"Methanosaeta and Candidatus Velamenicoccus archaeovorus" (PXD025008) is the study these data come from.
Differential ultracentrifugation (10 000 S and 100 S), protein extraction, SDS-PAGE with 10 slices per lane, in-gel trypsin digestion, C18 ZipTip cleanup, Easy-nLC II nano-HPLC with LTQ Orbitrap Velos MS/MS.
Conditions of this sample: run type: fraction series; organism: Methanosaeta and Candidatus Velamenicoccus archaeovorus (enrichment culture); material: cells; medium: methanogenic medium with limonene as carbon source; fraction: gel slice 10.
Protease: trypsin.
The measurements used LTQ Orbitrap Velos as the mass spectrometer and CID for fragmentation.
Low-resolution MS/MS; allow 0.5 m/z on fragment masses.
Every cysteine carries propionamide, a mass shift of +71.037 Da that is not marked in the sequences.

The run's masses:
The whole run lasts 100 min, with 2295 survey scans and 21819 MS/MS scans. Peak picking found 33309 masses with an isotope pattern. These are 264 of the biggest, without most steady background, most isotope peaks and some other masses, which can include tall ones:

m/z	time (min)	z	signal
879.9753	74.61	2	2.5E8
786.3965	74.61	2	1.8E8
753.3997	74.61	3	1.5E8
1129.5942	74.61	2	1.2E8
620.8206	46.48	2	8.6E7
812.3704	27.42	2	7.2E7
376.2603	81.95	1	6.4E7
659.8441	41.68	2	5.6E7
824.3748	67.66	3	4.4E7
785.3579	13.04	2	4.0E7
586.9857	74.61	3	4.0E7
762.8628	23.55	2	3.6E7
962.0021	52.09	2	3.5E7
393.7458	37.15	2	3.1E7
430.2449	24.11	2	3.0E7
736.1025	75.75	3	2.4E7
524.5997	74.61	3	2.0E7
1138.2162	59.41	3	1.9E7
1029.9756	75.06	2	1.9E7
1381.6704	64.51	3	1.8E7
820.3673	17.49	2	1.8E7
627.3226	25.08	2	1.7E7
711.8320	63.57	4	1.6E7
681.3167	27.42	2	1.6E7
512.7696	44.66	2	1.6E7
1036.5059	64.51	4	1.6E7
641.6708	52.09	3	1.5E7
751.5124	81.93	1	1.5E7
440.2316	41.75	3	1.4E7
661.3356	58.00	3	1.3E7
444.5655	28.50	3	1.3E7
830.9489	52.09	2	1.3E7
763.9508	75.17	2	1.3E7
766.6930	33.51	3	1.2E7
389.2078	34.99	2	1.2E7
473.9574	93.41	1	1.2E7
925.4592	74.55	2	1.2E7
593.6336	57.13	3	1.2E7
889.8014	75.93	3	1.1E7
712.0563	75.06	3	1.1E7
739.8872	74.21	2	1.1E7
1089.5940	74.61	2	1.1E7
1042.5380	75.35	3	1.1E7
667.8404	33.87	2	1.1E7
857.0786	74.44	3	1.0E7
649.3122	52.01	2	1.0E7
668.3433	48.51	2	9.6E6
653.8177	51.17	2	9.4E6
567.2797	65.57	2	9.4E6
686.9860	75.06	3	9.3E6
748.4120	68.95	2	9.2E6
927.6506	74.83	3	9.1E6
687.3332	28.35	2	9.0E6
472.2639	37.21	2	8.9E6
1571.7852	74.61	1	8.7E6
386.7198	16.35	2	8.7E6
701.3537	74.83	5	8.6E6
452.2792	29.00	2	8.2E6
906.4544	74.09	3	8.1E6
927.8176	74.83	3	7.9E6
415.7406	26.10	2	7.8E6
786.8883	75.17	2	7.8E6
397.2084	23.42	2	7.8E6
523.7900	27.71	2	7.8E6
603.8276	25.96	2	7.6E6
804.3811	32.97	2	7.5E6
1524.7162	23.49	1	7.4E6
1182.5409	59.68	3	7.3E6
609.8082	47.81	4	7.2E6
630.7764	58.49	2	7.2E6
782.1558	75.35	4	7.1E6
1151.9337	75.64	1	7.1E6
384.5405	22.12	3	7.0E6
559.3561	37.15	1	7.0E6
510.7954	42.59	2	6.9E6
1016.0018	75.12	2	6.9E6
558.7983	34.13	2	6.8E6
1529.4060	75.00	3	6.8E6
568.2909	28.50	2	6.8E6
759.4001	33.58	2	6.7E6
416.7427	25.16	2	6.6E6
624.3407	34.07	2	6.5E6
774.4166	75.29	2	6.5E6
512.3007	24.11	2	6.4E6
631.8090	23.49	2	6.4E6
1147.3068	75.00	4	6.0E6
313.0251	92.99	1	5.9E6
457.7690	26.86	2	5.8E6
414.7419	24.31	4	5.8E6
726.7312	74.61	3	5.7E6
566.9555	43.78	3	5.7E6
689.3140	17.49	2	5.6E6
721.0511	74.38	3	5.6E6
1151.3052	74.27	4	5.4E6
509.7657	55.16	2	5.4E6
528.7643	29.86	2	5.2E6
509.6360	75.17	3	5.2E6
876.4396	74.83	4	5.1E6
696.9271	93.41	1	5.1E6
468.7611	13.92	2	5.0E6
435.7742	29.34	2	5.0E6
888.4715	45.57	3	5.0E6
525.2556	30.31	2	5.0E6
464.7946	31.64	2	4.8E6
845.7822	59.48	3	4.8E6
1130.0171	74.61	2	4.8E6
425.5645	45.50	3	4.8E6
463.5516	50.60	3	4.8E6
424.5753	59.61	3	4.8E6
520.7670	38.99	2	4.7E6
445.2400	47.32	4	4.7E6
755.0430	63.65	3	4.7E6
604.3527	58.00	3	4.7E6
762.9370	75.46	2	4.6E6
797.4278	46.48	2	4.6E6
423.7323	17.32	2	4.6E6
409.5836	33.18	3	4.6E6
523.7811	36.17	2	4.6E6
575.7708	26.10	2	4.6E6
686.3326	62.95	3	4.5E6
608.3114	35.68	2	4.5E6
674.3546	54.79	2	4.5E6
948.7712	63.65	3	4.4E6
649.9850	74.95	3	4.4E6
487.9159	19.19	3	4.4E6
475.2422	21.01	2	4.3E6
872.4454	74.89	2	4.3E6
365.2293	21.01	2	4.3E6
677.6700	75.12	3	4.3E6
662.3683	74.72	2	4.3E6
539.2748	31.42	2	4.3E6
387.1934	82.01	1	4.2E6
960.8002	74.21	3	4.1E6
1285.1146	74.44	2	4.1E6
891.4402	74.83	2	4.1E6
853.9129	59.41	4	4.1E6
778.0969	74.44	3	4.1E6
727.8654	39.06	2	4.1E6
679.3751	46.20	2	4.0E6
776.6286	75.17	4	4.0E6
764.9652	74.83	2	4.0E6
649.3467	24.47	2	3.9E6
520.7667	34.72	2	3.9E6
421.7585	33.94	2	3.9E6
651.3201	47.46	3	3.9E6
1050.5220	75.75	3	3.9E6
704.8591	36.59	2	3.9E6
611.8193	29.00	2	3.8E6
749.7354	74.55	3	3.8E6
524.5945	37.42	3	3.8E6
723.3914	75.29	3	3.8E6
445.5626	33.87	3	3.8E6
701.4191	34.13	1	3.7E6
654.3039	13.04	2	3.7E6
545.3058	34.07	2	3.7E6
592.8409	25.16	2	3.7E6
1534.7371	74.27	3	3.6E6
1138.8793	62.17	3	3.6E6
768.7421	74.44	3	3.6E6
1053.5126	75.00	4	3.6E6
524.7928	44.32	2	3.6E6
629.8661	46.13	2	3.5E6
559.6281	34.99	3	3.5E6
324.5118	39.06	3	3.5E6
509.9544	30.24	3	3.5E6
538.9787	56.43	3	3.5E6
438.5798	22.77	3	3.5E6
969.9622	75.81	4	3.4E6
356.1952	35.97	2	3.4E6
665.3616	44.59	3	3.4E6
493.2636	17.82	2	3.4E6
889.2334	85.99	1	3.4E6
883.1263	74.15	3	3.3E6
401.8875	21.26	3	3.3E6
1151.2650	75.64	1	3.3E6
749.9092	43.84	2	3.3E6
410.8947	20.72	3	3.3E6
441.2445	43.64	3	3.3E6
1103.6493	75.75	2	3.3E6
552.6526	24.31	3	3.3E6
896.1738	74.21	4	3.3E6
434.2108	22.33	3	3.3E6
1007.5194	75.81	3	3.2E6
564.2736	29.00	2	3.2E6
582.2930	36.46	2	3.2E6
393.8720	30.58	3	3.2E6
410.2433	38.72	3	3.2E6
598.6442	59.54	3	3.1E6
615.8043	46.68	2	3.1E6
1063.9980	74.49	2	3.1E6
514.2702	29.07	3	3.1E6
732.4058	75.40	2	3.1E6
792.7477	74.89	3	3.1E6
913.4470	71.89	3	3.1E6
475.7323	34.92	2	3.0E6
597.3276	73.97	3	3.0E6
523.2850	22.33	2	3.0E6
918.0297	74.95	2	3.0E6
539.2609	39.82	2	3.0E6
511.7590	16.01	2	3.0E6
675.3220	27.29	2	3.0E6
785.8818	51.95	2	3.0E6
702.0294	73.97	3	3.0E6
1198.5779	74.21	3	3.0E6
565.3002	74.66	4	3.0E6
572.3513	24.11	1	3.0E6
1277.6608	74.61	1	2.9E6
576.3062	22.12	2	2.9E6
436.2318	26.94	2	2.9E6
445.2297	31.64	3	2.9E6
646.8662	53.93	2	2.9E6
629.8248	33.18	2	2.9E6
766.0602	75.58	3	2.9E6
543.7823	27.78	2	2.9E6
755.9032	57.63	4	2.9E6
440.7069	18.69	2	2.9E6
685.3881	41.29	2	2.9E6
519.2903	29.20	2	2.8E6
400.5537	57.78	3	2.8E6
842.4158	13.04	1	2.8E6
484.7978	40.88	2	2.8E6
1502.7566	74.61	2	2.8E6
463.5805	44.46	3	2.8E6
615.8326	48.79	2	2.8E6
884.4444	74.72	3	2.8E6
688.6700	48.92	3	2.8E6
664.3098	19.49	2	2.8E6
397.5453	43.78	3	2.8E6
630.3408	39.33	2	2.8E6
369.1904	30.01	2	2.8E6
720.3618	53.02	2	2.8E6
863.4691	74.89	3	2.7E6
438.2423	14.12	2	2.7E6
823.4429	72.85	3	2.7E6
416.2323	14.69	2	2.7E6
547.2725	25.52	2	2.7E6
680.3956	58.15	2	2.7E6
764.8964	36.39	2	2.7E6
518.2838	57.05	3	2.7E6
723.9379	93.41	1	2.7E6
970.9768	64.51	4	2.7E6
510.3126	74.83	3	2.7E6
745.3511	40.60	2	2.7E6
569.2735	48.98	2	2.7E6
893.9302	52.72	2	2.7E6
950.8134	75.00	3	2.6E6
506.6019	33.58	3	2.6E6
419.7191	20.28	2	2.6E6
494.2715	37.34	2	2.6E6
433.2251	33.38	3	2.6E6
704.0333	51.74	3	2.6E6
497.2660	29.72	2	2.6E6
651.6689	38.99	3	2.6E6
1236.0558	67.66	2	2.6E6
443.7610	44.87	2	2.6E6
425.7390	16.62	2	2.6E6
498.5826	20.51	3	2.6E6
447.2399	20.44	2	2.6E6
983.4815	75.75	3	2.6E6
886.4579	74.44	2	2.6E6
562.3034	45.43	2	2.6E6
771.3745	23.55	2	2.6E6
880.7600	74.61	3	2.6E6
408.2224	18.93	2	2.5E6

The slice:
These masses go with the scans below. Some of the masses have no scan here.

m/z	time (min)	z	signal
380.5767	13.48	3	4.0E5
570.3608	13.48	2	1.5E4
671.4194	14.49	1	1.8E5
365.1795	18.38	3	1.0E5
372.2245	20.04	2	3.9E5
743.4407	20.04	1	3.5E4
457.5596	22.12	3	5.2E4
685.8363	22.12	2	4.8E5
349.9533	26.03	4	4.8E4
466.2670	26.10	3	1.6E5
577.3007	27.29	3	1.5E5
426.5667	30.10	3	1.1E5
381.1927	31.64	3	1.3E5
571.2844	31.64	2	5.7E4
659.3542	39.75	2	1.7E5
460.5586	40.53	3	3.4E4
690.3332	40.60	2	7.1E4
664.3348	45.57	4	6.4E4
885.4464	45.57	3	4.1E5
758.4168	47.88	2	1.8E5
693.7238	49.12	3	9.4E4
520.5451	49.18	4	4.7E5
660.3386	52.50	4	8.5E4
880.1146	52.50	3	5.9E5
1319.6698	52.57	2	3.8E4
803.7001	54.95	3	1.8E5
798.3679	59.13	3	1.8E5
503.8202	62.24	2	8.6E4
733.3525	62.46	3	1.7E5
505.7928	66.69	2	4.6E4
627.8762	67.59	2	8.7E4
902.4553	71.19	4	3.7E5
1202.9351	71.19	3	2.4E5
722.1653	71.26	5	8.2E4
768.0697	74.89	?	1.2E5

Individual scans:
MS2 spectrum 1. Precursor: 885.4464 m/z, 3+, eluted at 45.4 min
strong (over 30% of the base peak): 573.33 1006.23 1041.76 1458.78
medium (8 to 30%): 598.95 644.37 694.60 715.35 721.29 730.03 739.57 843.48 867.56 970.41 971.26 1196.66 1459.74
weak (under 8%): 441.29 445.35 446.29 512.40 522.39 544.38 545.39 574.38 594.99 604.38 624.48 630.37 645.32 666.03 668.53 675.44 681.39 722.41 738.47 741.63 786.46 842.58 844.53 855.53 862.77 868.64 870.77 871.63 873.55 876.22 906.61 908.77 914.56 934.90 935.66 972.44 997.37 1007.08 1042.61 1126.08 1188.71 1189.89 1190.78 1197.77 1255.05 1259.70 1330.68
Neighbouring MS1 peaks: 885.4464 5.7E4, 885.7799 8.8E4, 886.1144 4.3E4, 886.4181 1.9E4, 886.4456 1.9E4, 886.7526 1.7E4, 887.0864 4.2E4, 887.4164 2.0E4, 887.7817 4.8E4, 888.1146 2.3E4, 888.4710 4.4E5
Plausible peptides:
1) FGVTAQAPVM[Oxidation]AVAAGAPGAGAGAAAPAEEK: high
Fragment assignments: y(5) at 573.33, y(5) isotope at 574.38, y(14)++ at 598.95, b(6) at 604.38, y(6) at 644.37, y(6) isotope at 645.32, b(7) at 675.44, b(15)++ at 694.60, y(7) at 715.35, b(16)++ at 730.03, y(8) at 786.46, b(19)++ at 842.58, y(9) at 843.48, y(9) isotope at 844.53, b(21)++ at 906.61, y(10) at 914.56, b(23)++ at 970.41, b(24)++ at 1006.23, b(25)++ at 1041.76, b(12) at 1188.71, b(12) isotope at 1189.89, y(14) at 1196.66, y(14) isotope at 1197.77, b(13) at 1259.70, b(14) at 1330.68, b(16) at 1458.78, b(16) isotope at 1459.74

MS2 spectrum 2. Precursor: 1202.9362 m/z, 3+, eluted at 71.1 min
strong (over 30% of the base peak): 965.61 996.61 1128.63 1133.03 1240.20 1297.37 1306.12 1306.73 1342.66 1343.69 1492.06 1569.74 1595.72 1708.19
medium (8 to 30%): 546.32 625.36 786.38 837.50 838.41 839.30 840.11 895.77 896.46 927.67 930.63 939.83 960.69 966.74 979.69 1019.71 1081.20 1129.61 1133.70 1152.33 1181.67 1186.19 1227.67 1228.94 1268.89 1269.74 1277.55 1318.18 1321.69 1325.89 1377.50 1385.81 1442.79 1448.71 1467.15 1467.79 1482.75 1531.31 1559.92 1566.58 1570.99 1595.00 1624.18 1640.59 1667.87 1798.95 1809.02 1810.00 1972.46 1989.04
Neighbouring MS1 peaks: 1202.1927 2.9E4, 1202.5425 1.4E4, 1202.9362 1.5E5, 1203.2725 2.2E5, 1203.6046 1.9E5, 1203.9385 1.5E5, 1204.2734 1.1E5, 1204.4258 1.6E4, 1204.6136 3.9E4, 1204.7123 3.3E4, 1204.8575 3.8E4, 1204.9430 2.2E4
Plausible peptides:
1) QGAAALITGNVGPNAMQTLSAANIDVYQYQGAGSVR: fairly high
Fragment assignments: y(6) at 546.32, b(7) at 625.36, y(8) at 837.50, y(8) isotope at 838.41, y(9) at 965.61, y(9) isotope at 966.74, b(11) at 996.61, b(22)++ at 1019.71, y(10) at 1128.63, y(10) isotope at 1129.61, b(24)++ at 1133.03, b(25)-H2O++ at 1181.67, y(11) at 1227.67, b(26)++ at 1240.20, y(24)-H2O++ at 1268.89, y(24)++ at 1277.55, y(25)-H2O++ at 1297.37, y(25)++ at 1306.12, b(27)++ at 1321.69, y(12) at 1342.66, y(12) isotope at 1343.69, b(28)++ at 1385.81, b(16)-H2O at 1448.71, b(29)++ at 1467.15, y(29)-H2O++ at 1482.75, y(29)++ at 1492.06, b(30)++ at 1531.31, b(31)++ at 1559.92, y(14) at 1569.74, b(17) at 1595.00, b(32)++ at 1595.72, b(33)++ at 1624.18, y(32)++ at 1640.59, b(35)-H2O++ at 1708.19, y(17) at 1798.95, b(19) at 1809.02, b(19) isotope at 1810.00

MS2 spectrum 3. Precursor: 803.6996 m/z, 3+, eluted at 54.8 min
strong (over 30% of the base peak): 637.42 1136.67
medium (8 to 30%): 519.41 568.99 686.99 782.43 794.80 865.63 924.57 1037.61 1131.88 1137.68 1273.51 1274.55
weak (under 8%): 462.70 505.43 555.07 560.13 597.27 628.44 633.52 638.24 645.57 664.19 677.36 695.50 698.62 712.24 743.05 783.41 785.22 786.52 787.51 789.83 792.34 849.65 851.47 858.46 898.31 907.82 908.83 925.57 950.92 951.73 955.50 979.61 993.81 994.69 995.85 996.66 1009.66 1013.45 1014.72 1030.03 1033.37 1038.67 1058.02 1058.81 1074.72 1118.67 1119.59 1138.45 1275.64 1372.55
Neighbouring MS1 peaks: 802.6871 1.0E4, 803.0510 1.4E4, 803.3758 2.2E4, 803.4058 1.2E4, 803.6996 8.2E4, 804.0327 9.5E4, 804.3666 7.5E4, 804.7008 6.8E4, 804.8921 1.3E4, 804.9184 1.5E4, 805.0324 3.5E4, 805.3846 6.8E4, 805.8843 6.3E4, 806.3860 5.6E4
Plausible peptides:
1) RVNPIDNDIVPYDWDCKM[Oxidation]E: high
Fragment assignments: b(9)++ at 519.41, b(10)++ at 568.99, y(4) at 597.27, y(9)++ at 637.42, y(10)++ at 686.99, b(6) at 695.50, y(5) at 712.24, y(6) at 898.31, b(8) at 924.57, b(8) isotope at 925.57, y(7) at 1013.45, b(9) at 1037.61, b(9) isotope at 1038.67, b(17)++ at 1058.02, b(18)++ at 1131.88, b(10) at 1136.67, b(10) isotope at 1137.68, y(9) at 1273.51, y(9) isotope at 1274.55, y(10) at 1372.55

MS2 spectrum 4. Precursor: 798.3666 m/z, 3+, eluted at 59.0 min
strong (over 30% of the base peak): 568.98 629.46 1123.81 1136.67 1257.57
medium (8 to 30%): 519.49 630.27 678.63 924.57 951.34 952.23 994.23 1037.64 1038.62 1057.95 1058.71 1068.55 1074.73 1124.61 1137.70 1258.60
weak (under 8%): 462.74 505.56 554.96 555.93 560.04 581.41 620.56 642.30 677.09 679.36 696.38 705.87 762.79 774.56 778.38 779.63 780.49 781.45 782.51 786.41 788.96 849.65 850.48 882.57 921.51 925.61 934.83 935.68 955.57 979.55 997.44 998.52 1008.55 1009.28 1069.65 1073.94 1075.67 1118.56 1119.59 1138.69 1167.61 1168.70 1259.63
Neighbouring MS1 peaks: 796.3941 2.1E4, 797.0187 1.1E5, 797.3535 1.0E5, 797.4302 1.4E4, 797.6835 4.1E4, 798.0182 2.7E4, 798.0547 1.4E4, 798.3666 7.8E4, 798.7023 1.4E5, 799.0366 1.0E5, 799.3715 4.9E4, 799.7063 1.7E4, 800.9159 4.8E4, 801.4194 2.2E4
Relative to scan 3, this peptide measures about 16.00 Da lighter. Shared peaks include scan 3's b(8), b(9), b(9)++, b(10), b(10)++ and b(17)++. Shifted by that mass, divided by the ion's charge: scan 3's b(18)++ to 1123.81, y(4) to 581.41, y(5) to 696.38, y(7) to 997.44, y(9) to 1257.57.
Plausible peptides:
1) RVNPIDNDIVPYDWDCKME: high
Fragment assignments: b(9)++ at 519.49, b(10)++ at 568.98, y(4) at 581.41, y(9)++ at 629.46, y(5) at 696.38, b(8) at 924.57, b(8) isotope at 925.61, b(16)++ at 994.23, y(7) at 997.44, y(7) isotope at 998.52, b(9) at 1037.64, b(9) isotope at 1038.62, b(17)++ at 1057.95, b(18)++ at 1123.81, b(10) at 1136.67, b(10) isotope at 1137.70, y(9) at 1257.57, y(9) isotope at 1258.60

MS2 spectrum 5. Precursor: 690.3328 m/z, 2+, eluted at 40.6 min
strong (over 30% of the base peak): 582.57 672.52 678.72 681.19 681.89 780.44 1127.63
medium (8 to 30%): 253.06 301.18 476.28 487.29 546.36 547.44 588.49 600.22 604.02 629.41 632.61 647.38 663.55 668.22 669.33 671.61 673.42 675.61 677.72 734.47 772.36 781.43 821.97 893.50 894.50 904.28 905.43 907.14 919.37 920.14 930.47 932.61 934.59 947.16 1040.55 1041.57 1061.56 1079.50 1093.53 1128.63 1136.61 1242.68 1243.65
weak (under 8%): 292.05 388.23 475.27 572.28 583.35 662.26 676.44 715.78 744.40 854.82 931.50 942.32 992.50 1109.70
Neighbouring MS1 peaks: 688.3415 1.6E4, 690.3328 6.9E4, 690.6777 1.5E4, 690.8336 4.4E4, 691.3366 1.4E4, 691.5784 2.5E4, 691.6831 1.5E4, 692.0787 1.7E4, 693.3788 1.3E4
Plausible peptides:
1) HDSFISFASSPGK: high
Fragment assignments: b(2) at 253.06, y(3) at 301.18, y(4) at 388.23, y(5) at 475.27, b(4) at 487.29, y(6) at 546.36, a(5) at 572.28, b(5) at 600.22, parent-H2O++ at 681.19, y(8) at 780.44, y(8) isotope at 781.43, y(9) at 893.50, y(9) isotope at 894.50, b(8) at 905.43, b(9) at 992.50, y(10) at 1040.55, y(10) isotope at 1041.57, b(10)-H2O at 1061.56, b(10) at 1079.50, y(11)-H2O at 1109.70, y(11) at 1127.63, y(11) isotope at 1128.63, y(12) at 1242.68, y(12) isotope at 1243.65

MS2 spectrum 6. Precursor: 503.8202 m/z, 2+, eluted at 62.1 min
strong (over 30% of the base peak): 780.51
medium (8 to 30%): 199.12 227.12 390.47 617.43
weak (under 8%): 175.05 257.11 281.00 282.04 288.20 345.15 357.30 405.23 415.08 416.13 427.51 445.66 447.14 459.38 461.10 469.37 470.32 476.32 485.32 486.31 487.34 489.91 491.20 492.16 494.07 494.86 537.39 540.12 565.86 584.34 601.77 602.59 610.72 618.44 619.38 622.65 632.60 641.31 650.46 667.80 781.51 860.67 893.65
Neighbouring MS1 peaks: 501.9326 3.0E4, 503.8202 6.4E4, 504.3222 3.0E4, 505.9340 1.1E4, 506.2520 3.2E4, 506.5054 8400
Plausible peptides:
1) ILYFIPLK: high
Fragment assignments: a(2) at 199.12, b(2) at 227.12, y(3) at 357.30, b(3) at 390.47, y(4) at 470.32, parent-H2O++ at 494.86, y(5) at 617.43, y(5) isotope at 618.44, b(5) at 650.46, y(6) at 780.51, y(6) isotope at 781.51, y(7) at 893.65

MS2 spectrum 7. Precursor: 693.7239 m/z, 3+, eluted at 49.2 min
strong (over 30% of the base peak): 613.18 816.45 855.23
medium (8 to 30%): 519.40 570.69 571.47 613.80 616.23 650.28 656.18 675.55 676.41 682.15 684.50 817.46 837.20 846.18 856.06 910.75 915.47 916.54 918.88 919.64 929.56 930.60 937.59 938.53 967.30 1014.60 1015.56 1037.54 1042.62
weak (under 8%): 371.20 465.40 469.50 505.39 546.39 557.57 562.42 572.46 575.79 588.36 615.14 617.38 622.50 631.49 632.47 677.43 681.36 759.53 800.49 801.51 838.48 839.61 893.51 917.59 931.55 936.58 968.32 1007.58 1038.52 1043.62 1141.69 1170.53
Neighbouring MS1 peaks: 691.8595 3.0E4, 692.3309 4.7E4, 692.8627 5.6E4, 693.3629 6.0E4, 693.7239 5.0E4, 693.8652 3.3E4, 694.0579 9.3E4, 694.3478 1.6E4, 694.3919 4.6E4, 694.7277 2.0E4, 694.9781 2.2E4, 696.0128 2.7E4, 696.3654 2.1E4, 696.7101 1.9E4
Plausible peptides:
1) IEKPEQVNVILGQSHFIK: high
Fragment assignments: b(3) at 371.20, y(8)++ at 465.40, b(9)++ at 519.40, y(10)++ at 571.47, b(10)++ at 575.79, y(16)+++ at 613.18, y(5) at 631.49, y(17)+++ at 656.18, y(7) at 816.45, y(7) isotope at 817.46, b(15)++ at 837.20, y(15)-H2O++ at 846.18, y(15)++ at 855.23, b(16)++ at 910.75, y(16)++ at 918.88, y(8) at 929.56, y(8) isotope at 930.60, b(8) at 938.53, b(17)++ at 967.30, b(9) at 1037.54, b(9) isotope at 1038.52, y(9) at 1042.62, y(9) isotope at 1043.62, y(10) at 1141.69

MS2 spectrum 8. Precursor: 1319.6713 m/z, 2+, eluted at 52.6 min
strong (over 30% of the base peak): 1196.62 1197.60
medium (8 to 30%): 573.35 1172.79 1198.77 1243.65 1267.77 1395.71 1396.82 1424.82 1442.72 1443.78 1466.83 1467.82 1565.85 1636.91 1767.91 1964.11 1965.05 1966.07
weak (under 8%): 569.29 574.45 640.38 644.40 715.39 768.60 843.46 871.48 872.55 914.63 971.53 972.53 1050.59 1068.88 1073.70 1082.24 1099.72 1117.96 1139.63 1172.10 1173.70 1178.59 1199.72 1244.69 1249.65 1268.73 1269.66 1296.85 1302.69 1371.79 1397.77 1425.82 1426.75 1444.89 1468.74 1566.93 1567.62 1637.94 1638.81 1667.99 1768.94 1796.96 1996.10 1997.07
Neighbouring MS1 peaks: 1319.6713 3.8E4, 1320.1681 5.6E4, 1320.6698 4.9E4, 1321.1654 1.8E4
Against scan 1, the neutral mass is about 15.99 Da lighter. Shared peaks include that scan's y(5), y(6), y(7), y(9), y(10) and y(14). Moved by the same mass: scan 1's b(12) to 1172.79, b(13) to 1243.65, b(16) to 1442.72.
Plausible peptides:
1) FGVTAQAPVMAVAAGAPGAGAGAAAPAEEK: high
Fragment assignments: y(5) at 573.35, y(5) isotope at 574.45, y(6) at 644.40, y(7) at 715.39, y(9) at 843.46, b(9) at 871.48, y(10) at 914.63, y(11) at 971.53, y(11) isotope at 972.53, y(25)++ at 1082.24, y(13) at 1099.72, b(12) at 1172.79, b(12) isotope at 1173.70, y(14)-H2O at 1178.59, y(14) at 1196.62, y(14) isotope at 1197.60, b(13) at 1243.65, b(13) isotope at 1244.69, y(15)-H2O at 1249.65, y(15) at 1267.77, y(15) isotope at 1268.73, b(14)-H2O at 1296.85, b(15) at 1371.79, y(17) at 1395.71, y(17) isotope at 1396.82, b(16)-H2O at 1424.82, b(16) at 1442.72, b(16) isotope at 1443.78, y(18) at 1466.83, y(18) isotope at 1467.82, y(19) at 1565.85, y(19) isotope at 1566.93, y(20) at 1636.91, y(20) isotope at 1637.94, b(19) at 1667.99, y(21) at 1767.91, y(21) isotope at 1768.94, y(23) at 1964.11, y(23) isotope at 1965.05

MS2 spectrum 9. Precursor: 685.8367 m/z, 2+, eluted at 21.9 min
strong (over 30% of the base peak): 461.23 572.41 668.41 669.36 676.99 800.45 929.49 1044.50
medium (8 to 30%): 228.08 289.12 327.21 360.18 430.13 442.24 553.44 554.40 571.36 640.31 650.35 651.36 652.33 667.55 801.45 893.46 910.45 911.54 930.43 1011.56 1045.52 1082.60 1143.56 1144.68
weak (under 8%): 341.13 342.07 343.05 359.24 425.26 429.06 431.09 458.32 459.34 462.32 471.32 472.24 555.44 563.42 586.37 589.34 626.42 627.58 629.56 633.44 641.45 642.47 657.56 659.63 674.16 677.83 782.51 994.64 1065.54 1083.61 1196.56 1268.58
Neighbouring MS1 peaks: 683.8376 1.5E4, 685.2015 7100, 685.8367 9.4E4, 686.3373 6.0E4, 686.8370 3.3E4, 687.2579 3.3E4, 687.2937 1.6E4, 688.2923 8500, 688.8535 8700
Plausible peptides:
1) LNVDENPQTANR: fairly high
Fragment assignments: b(2) at 228.08, y(2) at 289.12, b(3) at 327.21, y(3) at 360.18, b(4)-NH3 at 425.26, b(4) at 442.24, y(4) at 461.23, y(4) isotope at 462.32, b(5)-NH3 at 554.40, b(5)-NH3 isotope at 555.44, b(5) or y(5)-H2O at 571.36, y(10)++ at 572.41, y(5) at 589.34, y(11)++ at 629.56, parent-H2O++ at 676.99, y(7) at 800.45, y(7) isotope at 801.45, b(8)-NH3 at 893.46, b(8) at 910.45, b(8) isotope at 911.54, y(8) at 929.49, y(8) isotope at 930.43, b(9) at 1011.56, y(9) at 1044.50, y(9) isotope at 1045.52, b(10)-NH3 at 1065.54, b(10) at 1082.60, b(10) isotope at 1083.61, y(10) at 1143.56, y(10) isotope at 1144.68, b(11) at 1196.56

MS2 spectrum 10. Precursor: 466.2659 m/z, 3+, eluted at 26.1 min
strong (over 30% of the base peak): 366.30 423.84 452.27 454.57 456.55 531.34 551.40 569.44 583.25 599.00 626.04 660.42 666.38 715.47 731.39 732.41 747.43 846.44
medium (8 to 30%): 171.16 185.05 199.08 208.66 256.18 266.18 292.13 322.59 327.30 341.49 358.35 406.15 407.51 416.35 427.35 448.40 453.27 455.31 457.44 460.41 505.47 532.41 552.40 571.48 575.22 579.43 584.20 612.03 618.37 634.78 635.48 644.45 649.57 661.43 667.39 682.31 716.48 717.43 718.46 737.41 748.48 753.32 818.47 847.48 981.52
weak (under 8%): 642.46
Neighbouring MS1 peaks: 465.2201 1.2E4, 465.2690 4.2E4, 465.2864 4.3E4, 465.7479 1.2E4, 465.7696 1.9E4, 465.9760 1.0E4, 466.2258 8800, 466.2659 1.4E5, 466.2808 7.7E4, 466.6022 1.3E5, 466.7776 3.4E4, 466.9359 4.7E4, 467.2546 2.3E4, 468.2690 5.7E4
Plausible peptides:
1) RVPVVDAEDRIK: high
Fragment assignments: y(3)++ at 208.66, b(2) at 256.18, y(4)++ at 266.18, y(6)++ at 366.30, y(3) at 416.35, y(7)++ at 423.84, b(4) at 452.27, b(4) isotope at 453.27, parent-H2O+++ at 460.41, y(4) at 531.34, y(4) isotope at 532.41, b(5) at 551.40, b(5) isotope at 552.40, b(10)++ at 569.44, y(10)++ at 571.48, b(11)++ at 626.04, y(5)-H2O at 642.46, y(5) at 660.42, y(5) isotope at 661.43, b(6) at 666.38, b(6) isotope at 667.39, y(6) at 731.39, y(6) isotope at 732.41, b(7) at 737.41, y(7) at 846.44, y(7) isotope at 847.48, b(9) at 981.52

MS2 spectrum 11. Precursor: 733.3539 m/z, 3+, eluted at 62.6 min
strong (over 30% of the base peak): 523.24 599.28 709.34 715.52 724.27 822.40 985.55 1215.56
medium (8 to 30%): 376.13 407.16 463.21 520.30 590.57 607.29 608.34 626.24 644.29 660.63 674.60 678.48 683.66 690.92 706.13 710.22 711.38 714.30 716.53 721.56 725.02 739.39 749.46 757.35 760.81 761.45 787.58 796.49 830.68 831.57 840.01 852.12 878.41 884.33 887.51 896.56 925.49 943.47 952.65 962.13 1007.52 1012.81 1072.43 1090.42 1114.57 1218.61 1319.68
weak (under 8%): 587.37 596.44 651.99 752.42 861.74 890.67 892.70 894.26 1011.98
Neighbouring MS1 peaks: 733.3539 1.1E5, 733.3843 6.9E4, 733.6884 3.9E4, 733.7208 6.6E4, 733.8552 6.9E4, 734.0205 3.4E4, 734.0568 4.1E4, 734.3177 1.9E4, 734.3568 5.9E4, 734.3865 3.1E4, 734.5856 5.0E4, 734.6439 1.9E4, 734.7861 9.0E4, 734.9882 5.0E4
Plausible peptides:
1) NLHEIGPDDSIEEAASIMTR: high
Fragment assignments: y(3) at 407.16, y(4) at 520.30, b(11)-H2O++ at 587.37, b(11)++ at 596.44, y(5) or b(5) at 607.29, y(6) at 678.48, y(7) at 749.46, b(14)++ at 760.81, b(7) at 761.45, b(15)-H2O++ or y(15)-H2O++ at 787.58, y(15)++ or b(15)++ at 796.49, b(16)++ at 840.01, y(8) at 878.41, b(17)-H2O++ at 887.51, b(17)++ at 896.56, b(18)++ at 962.13, y(18)++ at 985.55, y(9) at 1007.52, b(19)++ at 1012.81

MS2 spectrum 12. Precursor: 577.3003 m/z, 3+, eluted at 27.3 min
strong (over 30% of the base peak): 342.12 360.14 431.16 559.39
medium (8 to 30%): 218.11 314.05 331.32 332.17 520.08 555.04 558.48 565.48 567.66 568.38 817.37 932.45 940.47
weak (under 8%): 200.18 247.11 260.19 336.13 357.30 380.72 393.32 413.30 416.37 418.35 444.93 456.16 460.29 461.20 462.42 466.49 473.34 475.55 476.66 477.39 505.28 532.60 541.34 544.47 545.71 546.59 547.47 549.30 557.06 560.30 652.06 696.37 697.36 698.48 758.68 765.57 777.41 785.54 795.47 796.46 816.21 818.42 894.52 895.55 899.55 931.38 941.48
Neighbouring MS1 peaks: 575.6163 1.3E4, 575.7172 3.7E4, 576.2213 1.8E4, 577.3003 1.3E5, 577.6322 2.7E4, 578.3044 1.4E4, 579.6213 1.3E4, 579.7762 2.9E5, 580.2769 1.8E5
Plausible peptides:
1) LHVHSDAAGGPEVLEAK: fairly high
Fragment assignments: y(2) at 218.11, b(3)-H2O at 332.17, b(8)++ at 416.37, y(4) at 460.29, b(10)++ at 473.34, y(5)-H2O at 541.34, y(5) at 559.39, y(5) isotope at 560.30, y(7) at 785.54, y(9) at 899.55

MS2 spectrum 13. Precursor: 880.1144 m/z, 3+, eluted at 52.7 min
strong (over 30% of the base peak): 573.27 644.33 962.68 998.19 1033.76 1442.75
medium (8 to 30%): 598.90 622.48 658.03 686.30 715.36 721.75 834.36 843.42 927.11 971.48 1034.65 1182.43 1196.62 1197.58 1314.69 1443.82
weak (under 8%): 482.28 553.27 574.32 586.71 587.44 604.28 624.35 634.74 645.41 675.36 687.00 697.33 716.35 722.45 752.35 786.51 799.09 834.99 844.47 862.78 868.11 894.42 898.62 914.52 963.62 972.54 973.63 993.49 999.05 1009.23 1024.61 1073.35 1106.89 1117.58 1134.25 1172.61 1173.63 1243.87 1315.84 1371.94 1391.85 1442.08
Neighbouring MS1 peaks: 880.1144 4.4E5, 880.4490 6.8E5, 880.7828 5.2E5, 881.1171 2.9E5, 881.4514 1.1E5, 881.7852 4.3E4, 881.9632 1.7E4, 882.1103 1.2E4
The same neutral mass as scan 8, at another charge and at about the same time. Shared peaks include that scan's b(16), y(5), y(6), y(7), y(9), y(10), y(11) and y(14).
Plausible peptides:
1) FGVTAQAPVMAVAAGAPGAGAGAAAPAEEK: high
Fragment assignments: y(5) at 573.27, y(5) isotope at 574.32, y(14)++ at 598.90, b(6) at 604.28, b(13)++ at 622.48, y(6) at 644.33, y(6) isotope at 645.41, b(14)++ at 658.03, b(7) at 675.36, b(15)++ at 686.30, y(7)-H2O at 697.33, y(7) at 715.36, y(7) isotope at 716.35, b(16)++ at 721.75, y(8) at 786.51, b(18)++ at 799.09, b(19)++ at 834.36, y(9) at 843.42, y(9) isotope at 844.47, b(21)++ at 898.62, y(10) at 914.52, b(22)++ at 927.11, b(23)++ at 962.68, y(11) at 971.48, y(11) isotope at 972.54, b(24)++ at 998.19, b(25)++ at 1033.76, b(12) at 1172.61, b(12) isotope at 1173.63, b(28)++ at 1182.43, y(14) at 1196.62, y(14) isotope at 1197.58, b(14) at 1314.69, b(14) isotope at 1315.84, b(16) at 1442.75, b(16) isotope at 1443.82

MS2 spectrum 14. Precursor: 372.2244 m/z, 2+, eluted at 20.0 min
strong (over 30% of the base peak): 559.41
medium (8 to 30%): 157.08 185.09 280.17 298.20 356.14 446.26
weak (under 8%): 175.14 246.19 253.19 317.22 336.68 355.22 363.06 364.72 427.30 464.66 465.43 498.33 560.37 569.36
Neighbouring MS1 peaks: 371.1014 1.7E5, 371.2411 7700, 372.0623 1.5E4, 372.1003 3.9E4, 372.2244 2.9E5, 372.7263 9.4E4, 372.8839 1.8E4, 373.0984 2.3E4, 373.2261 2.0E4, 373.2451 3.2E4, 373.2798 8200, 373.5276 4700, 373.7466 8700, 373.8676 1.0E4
Plausible peptides:
1) AILEAAR: high
Fragment assignments: a(2) or y(1)-H2O at 157.08, y(1) at 175.14, b(2) at 185.09, y(2) at 246.19, b(3)-H2O or y(5)++ at 280.17, b(3) at 298.20, y(3) at 317.22, b(4) at 427.30, y(4) at 446.26, b(5) at 498.33, y(5) at 559.41, y(5) isotope at 560.37, b(6) at 569.36

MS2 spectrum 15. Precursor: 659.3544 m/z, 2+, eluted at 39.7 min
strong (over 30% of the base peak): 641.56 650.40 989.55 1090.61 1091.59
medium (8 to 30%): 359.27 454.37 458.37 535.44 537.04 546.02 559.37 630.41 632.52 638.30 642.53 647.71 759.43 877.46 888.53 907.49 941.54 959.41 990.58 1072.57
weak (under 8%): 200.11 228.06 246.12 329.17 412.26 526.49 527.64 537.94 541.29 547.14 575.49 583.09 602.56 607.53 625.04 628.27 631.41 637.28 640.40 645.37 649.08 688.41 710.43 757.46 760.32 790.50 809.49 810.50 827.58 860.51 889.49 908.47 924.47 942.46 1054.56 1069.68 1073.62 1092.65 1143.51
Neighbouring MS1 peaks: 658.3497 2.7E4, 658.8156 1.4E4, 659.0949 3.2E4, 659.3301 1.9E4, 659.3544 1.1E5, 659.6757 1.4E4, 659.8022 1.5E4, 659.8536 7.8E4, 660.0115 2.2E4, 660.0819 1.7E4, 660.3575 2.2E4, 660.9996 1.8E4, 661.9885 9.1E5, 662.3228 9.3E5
Plausible peptides:
1) NLTTEEATVLAR: high
Fragment assignments: a(2) at 200.11, b(2) at 228.06, y(2) at 246.12, b(3) at 329.17, y(3) at 359.27, b(4)-H2O at 412.26, y(4) at 458.37, y(10)++ at 546.02, y(5) or b(5) at 559.37, y(11)++ at 602.56, y(6) at 630.41, y(6) isotope at 631.41, parent-H2O++ at 650.40, b(6) at 688.41, y(7) at 759.43, y(7) isotope at 760.32, b(8) at 860.51, y(8) at 888.53, y(8) isotope at 889.49, b(9)-H2O at 941.54, b(9) at 959.41, y(9) at 989.55, y(9) isotope at 990.58, b(10)-H2O at 1054.56, b(10) at 1072.57, y(10) at 1090.61, y(10) isotope at 1091.59, b(11) at 1143.51

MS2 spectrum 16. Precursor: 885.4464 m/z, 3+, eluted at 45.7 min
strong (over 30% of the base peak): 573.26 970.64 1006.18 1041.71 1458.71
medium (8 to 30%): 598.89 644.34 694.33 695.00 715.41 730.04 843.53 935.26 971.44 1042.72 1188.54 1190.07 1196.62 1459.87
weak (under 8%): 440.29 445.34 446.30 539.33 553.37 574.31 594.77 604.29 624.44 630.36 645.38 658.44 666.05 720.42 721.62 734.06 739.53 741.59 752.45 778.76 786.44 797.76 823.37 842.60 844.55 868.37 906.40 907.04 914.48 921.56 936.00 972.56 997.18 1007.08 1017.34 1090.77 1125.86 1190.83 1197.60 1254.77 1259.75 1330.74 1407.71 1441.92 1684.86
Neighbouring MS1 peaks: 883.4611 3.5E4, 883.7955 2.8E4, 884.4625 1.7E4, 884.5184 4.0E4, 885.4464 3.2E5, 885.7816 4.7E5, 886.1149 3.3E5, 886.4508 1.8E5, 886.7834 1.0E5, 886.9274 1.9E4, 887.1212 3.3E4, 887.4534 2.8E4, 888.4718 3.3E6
The same precursor as scan 1 and at about the same time. The peaks in common include that scan's b(25)++, y(5), y(6), y(7), y(8), y(10), y(14) and y(14)++.
Plausible peptides:
1) FGVTAQAPVM[Oxidation]AVAAGAPGAGAGAAAPAEEK: fairly high
Fragment assignments: y(5) at 573.26, y(5) isotope at 574.31, y(14)++ at 598.89, b(6) at 604.29, y(6) at 644.34, y(6) isotope at 645.38, b(15)++ at 694.33, y(7) at 715.41, b(16)++ at 730.04, y(18)++ at 734.06, y(8) at 786.44, b(19)++ at 842.60, y(9) or a(9) at 843.53, b(21)++ at 906.40, y(10) at 914.48, b(22)++ at 935.26, b(23)++ at 970.64, b(24)-H2O++ at 997.18, b(24)++ at 1006.18, b(25)++ at 1041.71, b(12) at 1188.54, b(28)++ at 1190.07, y(14) at 1196.62, y(14) isotope at 1197.60, b(13) at 1259.75, b(14) at 1330.74, b(16) at 1458.71, b(16) isotope at 1459.87

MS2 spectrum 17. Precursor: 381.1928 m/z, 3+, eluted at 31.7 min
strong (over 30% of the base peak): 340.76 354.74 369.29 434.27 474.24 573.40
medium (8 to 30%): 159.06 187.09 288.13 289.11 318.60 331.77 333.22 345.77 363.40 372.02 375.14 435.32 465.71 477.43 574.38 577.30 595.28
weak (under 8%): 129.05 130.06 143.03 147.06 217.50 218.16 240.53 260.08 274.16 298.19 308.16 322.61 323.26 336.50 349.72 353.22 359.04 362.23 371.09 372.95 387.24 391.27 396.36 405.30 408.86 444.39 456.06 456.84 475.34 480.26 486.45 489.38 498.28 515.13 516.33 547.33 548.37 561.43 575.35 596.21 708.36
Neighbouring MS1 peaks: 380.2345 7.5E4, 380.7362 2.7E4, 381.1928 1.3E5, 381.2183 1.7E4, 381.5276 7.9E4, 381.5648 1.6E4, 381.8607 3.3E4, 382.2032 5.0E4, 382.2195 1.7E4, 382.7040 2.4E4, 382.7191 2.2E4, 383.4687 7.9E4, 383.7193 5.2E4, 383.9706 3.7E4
Plausible peptides:
1) GIHGDDLTWK: high
Fragment assignments: y(1) at 147.06, imm. W at 159.06, b(3) at 308.16, y(5)++ at 331.77, y(2) at 333.22, b(7)-H2O++ at 345.77, b(7)++ at 354.74, y(3) at 434.27, y(3) isotope at 435.32, y(8)-H2O++ at 477.43, b(5) at 480.26, y(8)++ at 486.45, y(4) at 547.33, b(6)-H2O at 577.30, b(6) at 595.28, b(6) isotope at 596.21, b(7) at 708.36

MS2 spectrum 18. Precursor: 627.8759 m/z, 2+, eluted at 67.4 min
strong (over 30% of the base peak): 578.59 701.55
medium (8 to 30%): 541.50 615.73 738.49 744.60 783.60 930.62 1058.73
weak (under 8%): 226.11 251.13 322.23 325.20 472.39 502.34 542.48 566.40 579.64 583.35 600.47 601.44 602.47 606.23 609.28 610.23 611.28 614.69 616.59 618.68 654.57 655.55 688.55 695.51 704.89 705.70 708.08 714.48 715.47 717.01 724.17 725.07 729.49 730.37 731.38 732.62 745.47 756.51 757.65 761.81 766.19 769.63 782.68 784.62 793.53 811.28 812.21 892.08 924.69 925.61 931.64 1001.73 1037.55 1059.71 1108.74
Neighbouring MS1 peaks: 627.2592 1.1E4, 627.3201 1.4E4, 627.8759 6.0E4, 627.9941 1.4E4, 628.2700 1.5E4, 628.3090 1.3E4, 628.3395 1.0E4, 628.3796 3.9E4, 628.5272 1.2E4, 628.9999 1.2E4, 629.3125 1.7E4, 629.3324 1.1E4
Plausible peptides:
1) VPGAFEIPLLAK: high
Fragment assignments: b(4) at 325.20, b(5) at 472.39, y(5) at 541.50, y(5) isotope at 542.48, y(11)++ at 578.59, b(6)-H2O at 583.35, b(6) at 601.44, y(6) at 654.57, y(6) isotope at 655.55, b(7) at 714.48, y(7) at 783.60, y(7) isotope at 784.62, b(8)-H2O at 793.53, b(9) at 924.69, b(9) isotope at 925.61, y(8) at 930.62, y(8) isotope at 931.64, y(9) at 1001.73, y(10) at 1058.73, y(10) isotope at 1059.71, b(11) at 1108.74

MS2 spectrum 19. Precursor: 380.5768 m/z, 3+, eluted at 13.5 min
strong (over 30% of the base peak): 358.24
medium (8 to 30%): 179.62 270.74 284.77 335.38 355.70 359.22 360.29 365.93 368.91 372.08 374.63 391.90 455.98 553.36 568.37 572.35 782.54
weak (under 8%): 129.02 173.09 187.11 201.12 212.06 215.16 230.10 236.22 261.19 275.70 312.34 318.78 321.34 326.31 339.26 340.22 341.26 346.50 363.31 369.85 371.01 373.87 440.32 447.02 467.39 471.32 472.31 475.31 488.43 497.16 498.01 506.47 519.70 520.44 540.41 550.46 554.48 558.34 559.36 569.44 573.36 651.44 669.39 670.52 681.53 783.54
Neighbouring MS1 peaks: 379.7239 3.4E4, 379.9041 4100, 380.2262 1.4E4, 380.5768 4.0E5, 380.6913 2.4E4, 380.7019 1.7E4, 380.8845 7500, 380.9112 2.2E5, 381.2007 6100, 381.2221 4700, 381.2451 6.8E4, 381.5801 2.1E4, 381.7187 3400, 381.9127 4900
Plausible peptides:
1) KKDVIAQIPK: fairly high
Fragment assignments: y(6)++ at 335.38, b(3) at 372.08, parent-H2O+++ at 374.63, y(4)-H2O at 467.39, b(4) at 471.32, b(4) isotope at 472.31, y(9)++ at 506.47, y(6) at 669.39, y(6) isotope at 670.52

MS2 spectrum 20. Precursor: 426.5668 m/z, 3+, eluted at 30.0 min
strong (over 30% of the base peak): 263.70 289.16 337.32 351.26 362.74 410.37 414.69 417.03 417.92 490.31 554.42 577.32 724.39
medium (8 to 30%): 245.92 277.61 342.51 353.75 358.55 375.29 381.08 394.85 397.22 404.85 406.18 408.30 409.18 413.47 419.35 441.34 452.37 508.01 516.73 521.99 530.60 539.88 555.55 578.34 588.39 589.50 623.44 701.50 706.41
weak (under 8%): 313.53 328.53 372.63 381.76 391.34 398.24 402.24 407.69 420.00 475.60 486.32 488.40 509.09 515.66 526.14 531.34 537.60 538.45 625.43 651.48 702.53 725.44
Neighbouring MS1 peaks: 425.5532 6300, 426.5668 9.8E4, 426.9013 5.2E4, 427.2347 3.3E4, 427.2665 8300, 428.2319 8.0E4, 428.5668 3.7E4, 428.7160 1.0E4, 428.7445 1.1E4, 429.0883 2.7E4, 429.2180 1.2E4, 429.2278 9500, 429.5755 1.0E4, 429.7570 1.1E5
Plausible peptides:
1) AKQLLFSDEAR: high
Fragment assignments: y(4)++ at 245.92, y(5)++ at 289.16, b(6)++ at 351.26, y(6)++ at 362.74, y(3) at 375.29, b(7)++ at 394.85, y(7)++ at 419.35, b(4) at 441.34, b(8)++ at 452.37, y(4) at 490.31, b(9)-H2O++ at 508.01, b(9)++ at 516.73, y(9)++ at 539.88, b(5) at 554.42, b(5) isotope at 555.55, y(5) at 577.32, y(5) isotope at 578.34, b(6) at 701.50, b(6) isotope at 702.53, y(6) at 724.39, y(6) isotope at 725.44

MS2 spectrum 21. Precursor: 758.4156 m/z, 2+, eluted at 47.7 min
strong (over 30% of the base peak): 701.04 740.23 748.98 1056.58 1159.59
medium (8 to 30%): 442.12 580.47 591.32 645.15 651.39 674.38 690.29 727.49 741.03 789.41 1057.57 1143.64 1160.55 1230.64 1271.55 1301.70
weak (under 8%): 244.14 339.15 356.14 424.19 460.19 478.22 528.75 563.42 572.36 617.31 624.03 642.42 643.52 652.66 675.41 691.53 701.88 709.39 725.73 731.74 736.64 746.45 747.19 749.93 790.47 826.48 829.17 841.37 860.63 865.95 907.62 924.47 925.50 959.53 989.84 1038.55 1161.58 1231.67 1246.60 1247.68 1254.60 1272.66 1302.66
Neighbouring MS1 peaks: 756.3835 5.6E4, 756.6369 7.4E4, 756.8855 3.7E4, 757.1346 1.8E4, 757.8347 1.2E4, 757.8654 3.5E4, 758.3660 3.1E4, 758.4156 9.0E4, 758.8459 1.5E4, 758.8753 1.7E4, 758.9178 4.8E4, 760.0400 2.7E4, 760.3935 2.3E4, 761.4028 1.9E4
Plausible peptides:
1) TLASSPGIVVLDDTK: high
Fragment assignments: b(5)-H2O at 442.12, y(4) at 478.22, y(10)++ at 528.75, y(11)++ at 572.36, y(5) at 591.32, y(13)++ at 651.39, y(6) at 690.29, b(8)-H2O at 709.39, b(8) at 727.49, parent-H2O++ at 748.98, y(7) at 789.41, y(7) isotope at 790.47, b(9) at 826.48, b(10)-H2O at 907.62, b(10) at 925.50, y(9) at 959.53, y(10) at 1056.58, y(10) isotope at 1057.57, y(11) at 1143.64, y(12) at 1230.64, y(12) isotope at 1231.67, y(13) at 1301.70, y(13) isotope at 1302.66

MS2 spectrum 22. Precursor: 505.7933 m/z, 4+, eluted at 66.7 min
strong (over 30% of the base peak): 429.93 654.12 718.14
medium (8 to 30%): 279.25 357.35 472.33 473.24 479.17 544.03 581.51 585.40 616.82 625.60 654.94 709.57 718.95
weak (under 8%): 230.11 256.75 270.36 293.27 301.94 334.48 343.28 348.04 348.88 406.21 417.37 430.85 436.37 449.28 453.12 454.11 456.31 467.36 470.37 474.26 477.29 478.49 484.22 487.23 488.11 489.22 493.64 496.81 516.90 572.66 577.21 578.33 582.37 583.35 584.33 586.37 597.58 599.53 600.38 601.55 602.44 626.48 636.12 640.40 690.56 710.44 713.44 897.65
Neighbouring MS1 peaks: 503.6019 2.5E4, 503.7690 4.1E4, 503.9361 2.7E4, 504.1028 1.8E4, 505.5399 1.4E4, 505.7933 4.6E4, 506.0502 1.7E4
Plausible peptides:
1) TKEIIQGYIDLRDILTK with an M+1 precursor: high
Fragment assignments: b(5)++ at 293.27, y(3)-H2O at 343.28, b(6)++ at 357.35, y(7)++ at 429.93, b(8)++ at 467.36, b(4) at 472.33, y(12)+++ at 479.17, y(8)++ at 487.23, y(9)++ at 544.03, b(10)++ at 581.51, b(5) at 585.40, b(5) isotope at 586.37, y(10)-NH3++ or y(10)-H2O++ at 616.82, y(10)++ at 625.60, y(11)++ at 654.12, b(6) at 713.44, y(12)++ at 718.14

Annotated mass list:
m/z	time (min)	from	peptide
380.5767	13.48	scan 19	KKDVIAQIPK
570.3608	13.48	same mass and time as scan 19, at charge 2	KKDVIAQIPK
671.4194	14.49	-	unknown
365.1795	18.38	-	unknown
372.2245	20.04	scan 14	AILEAAR
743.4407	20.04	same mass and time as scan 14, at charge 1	AILEAAR
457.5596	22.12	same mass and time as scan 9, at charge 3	LNVDENPQTANR
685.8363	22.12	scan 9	LNVDENPQTANR
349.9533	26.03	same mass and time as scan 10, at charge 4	RVPVVDAEDRIK
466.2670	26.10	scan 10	RVPVVDAEDRIK
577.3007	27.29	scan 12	LHVHSDAAGGPEVLEAK
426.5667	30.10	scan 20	AKQLLFSDEAR
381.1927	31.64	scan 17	GIHGDDLTWK
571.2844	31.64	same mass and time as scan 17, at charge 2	GIHGDDLTWK
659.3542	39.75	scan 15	NLTTEEATVLAR
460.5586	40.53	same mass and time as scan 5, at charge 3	HDSFISFASSPGK
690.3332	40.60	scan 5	HDSFISFASSPGK
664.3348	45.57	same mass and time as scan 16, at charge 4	FGVTAQAPVM[Oxidation]AVAAGAPGAGAGAAAPAEEK
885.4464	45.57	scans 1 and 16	FGVTAQAPVM[Oxidation]AVAAGAPGAGAGAAAPAEEK
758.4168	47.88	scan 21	TLASSPGIVVLDDTK
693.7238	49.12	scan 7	IEKPEQVNVILGQSHFIK
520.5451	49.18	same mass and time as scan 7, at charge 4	IEKPEQVNVILGQSHFIK
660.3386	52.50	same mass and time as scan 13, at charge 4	FGVTAQAPVMAVAAGAPGAGAGAAAPAEEK
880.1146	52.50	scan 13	FGVTAQAPVMAVAAGAPGAGAGAAAPAEEK
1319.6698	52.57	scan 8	FGVTAQAPVMAVAAGAPGAGAGAAAPAEEK
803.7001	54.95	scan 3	RVNPIDNDIVPYDWDCKM[Oxidation]E
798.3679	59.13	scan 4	RVNPIDNDIVPYDWDCKME
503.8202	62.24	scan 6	ILYFIPLK
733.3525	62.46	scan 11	NLHEIGPDDSIEEAASIMTR
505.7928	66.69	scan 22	TKEIIQGYIDLRDILTK with an M+1 precursor
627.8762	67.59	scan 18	VPGAFEIPLLAK
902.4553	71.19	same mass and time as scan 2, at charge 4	QGAAALITGNVGPNAMQTLSAANIDVYQYQGAGSVR
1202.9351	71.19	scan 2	QGAAALITGNVGPNAMQTLSAANIDVYQYQGAGSVR
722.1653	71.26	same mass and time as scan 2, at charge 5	QGAAALITGNVGPNAMQTLSAANIDVYQYQGAGSVR
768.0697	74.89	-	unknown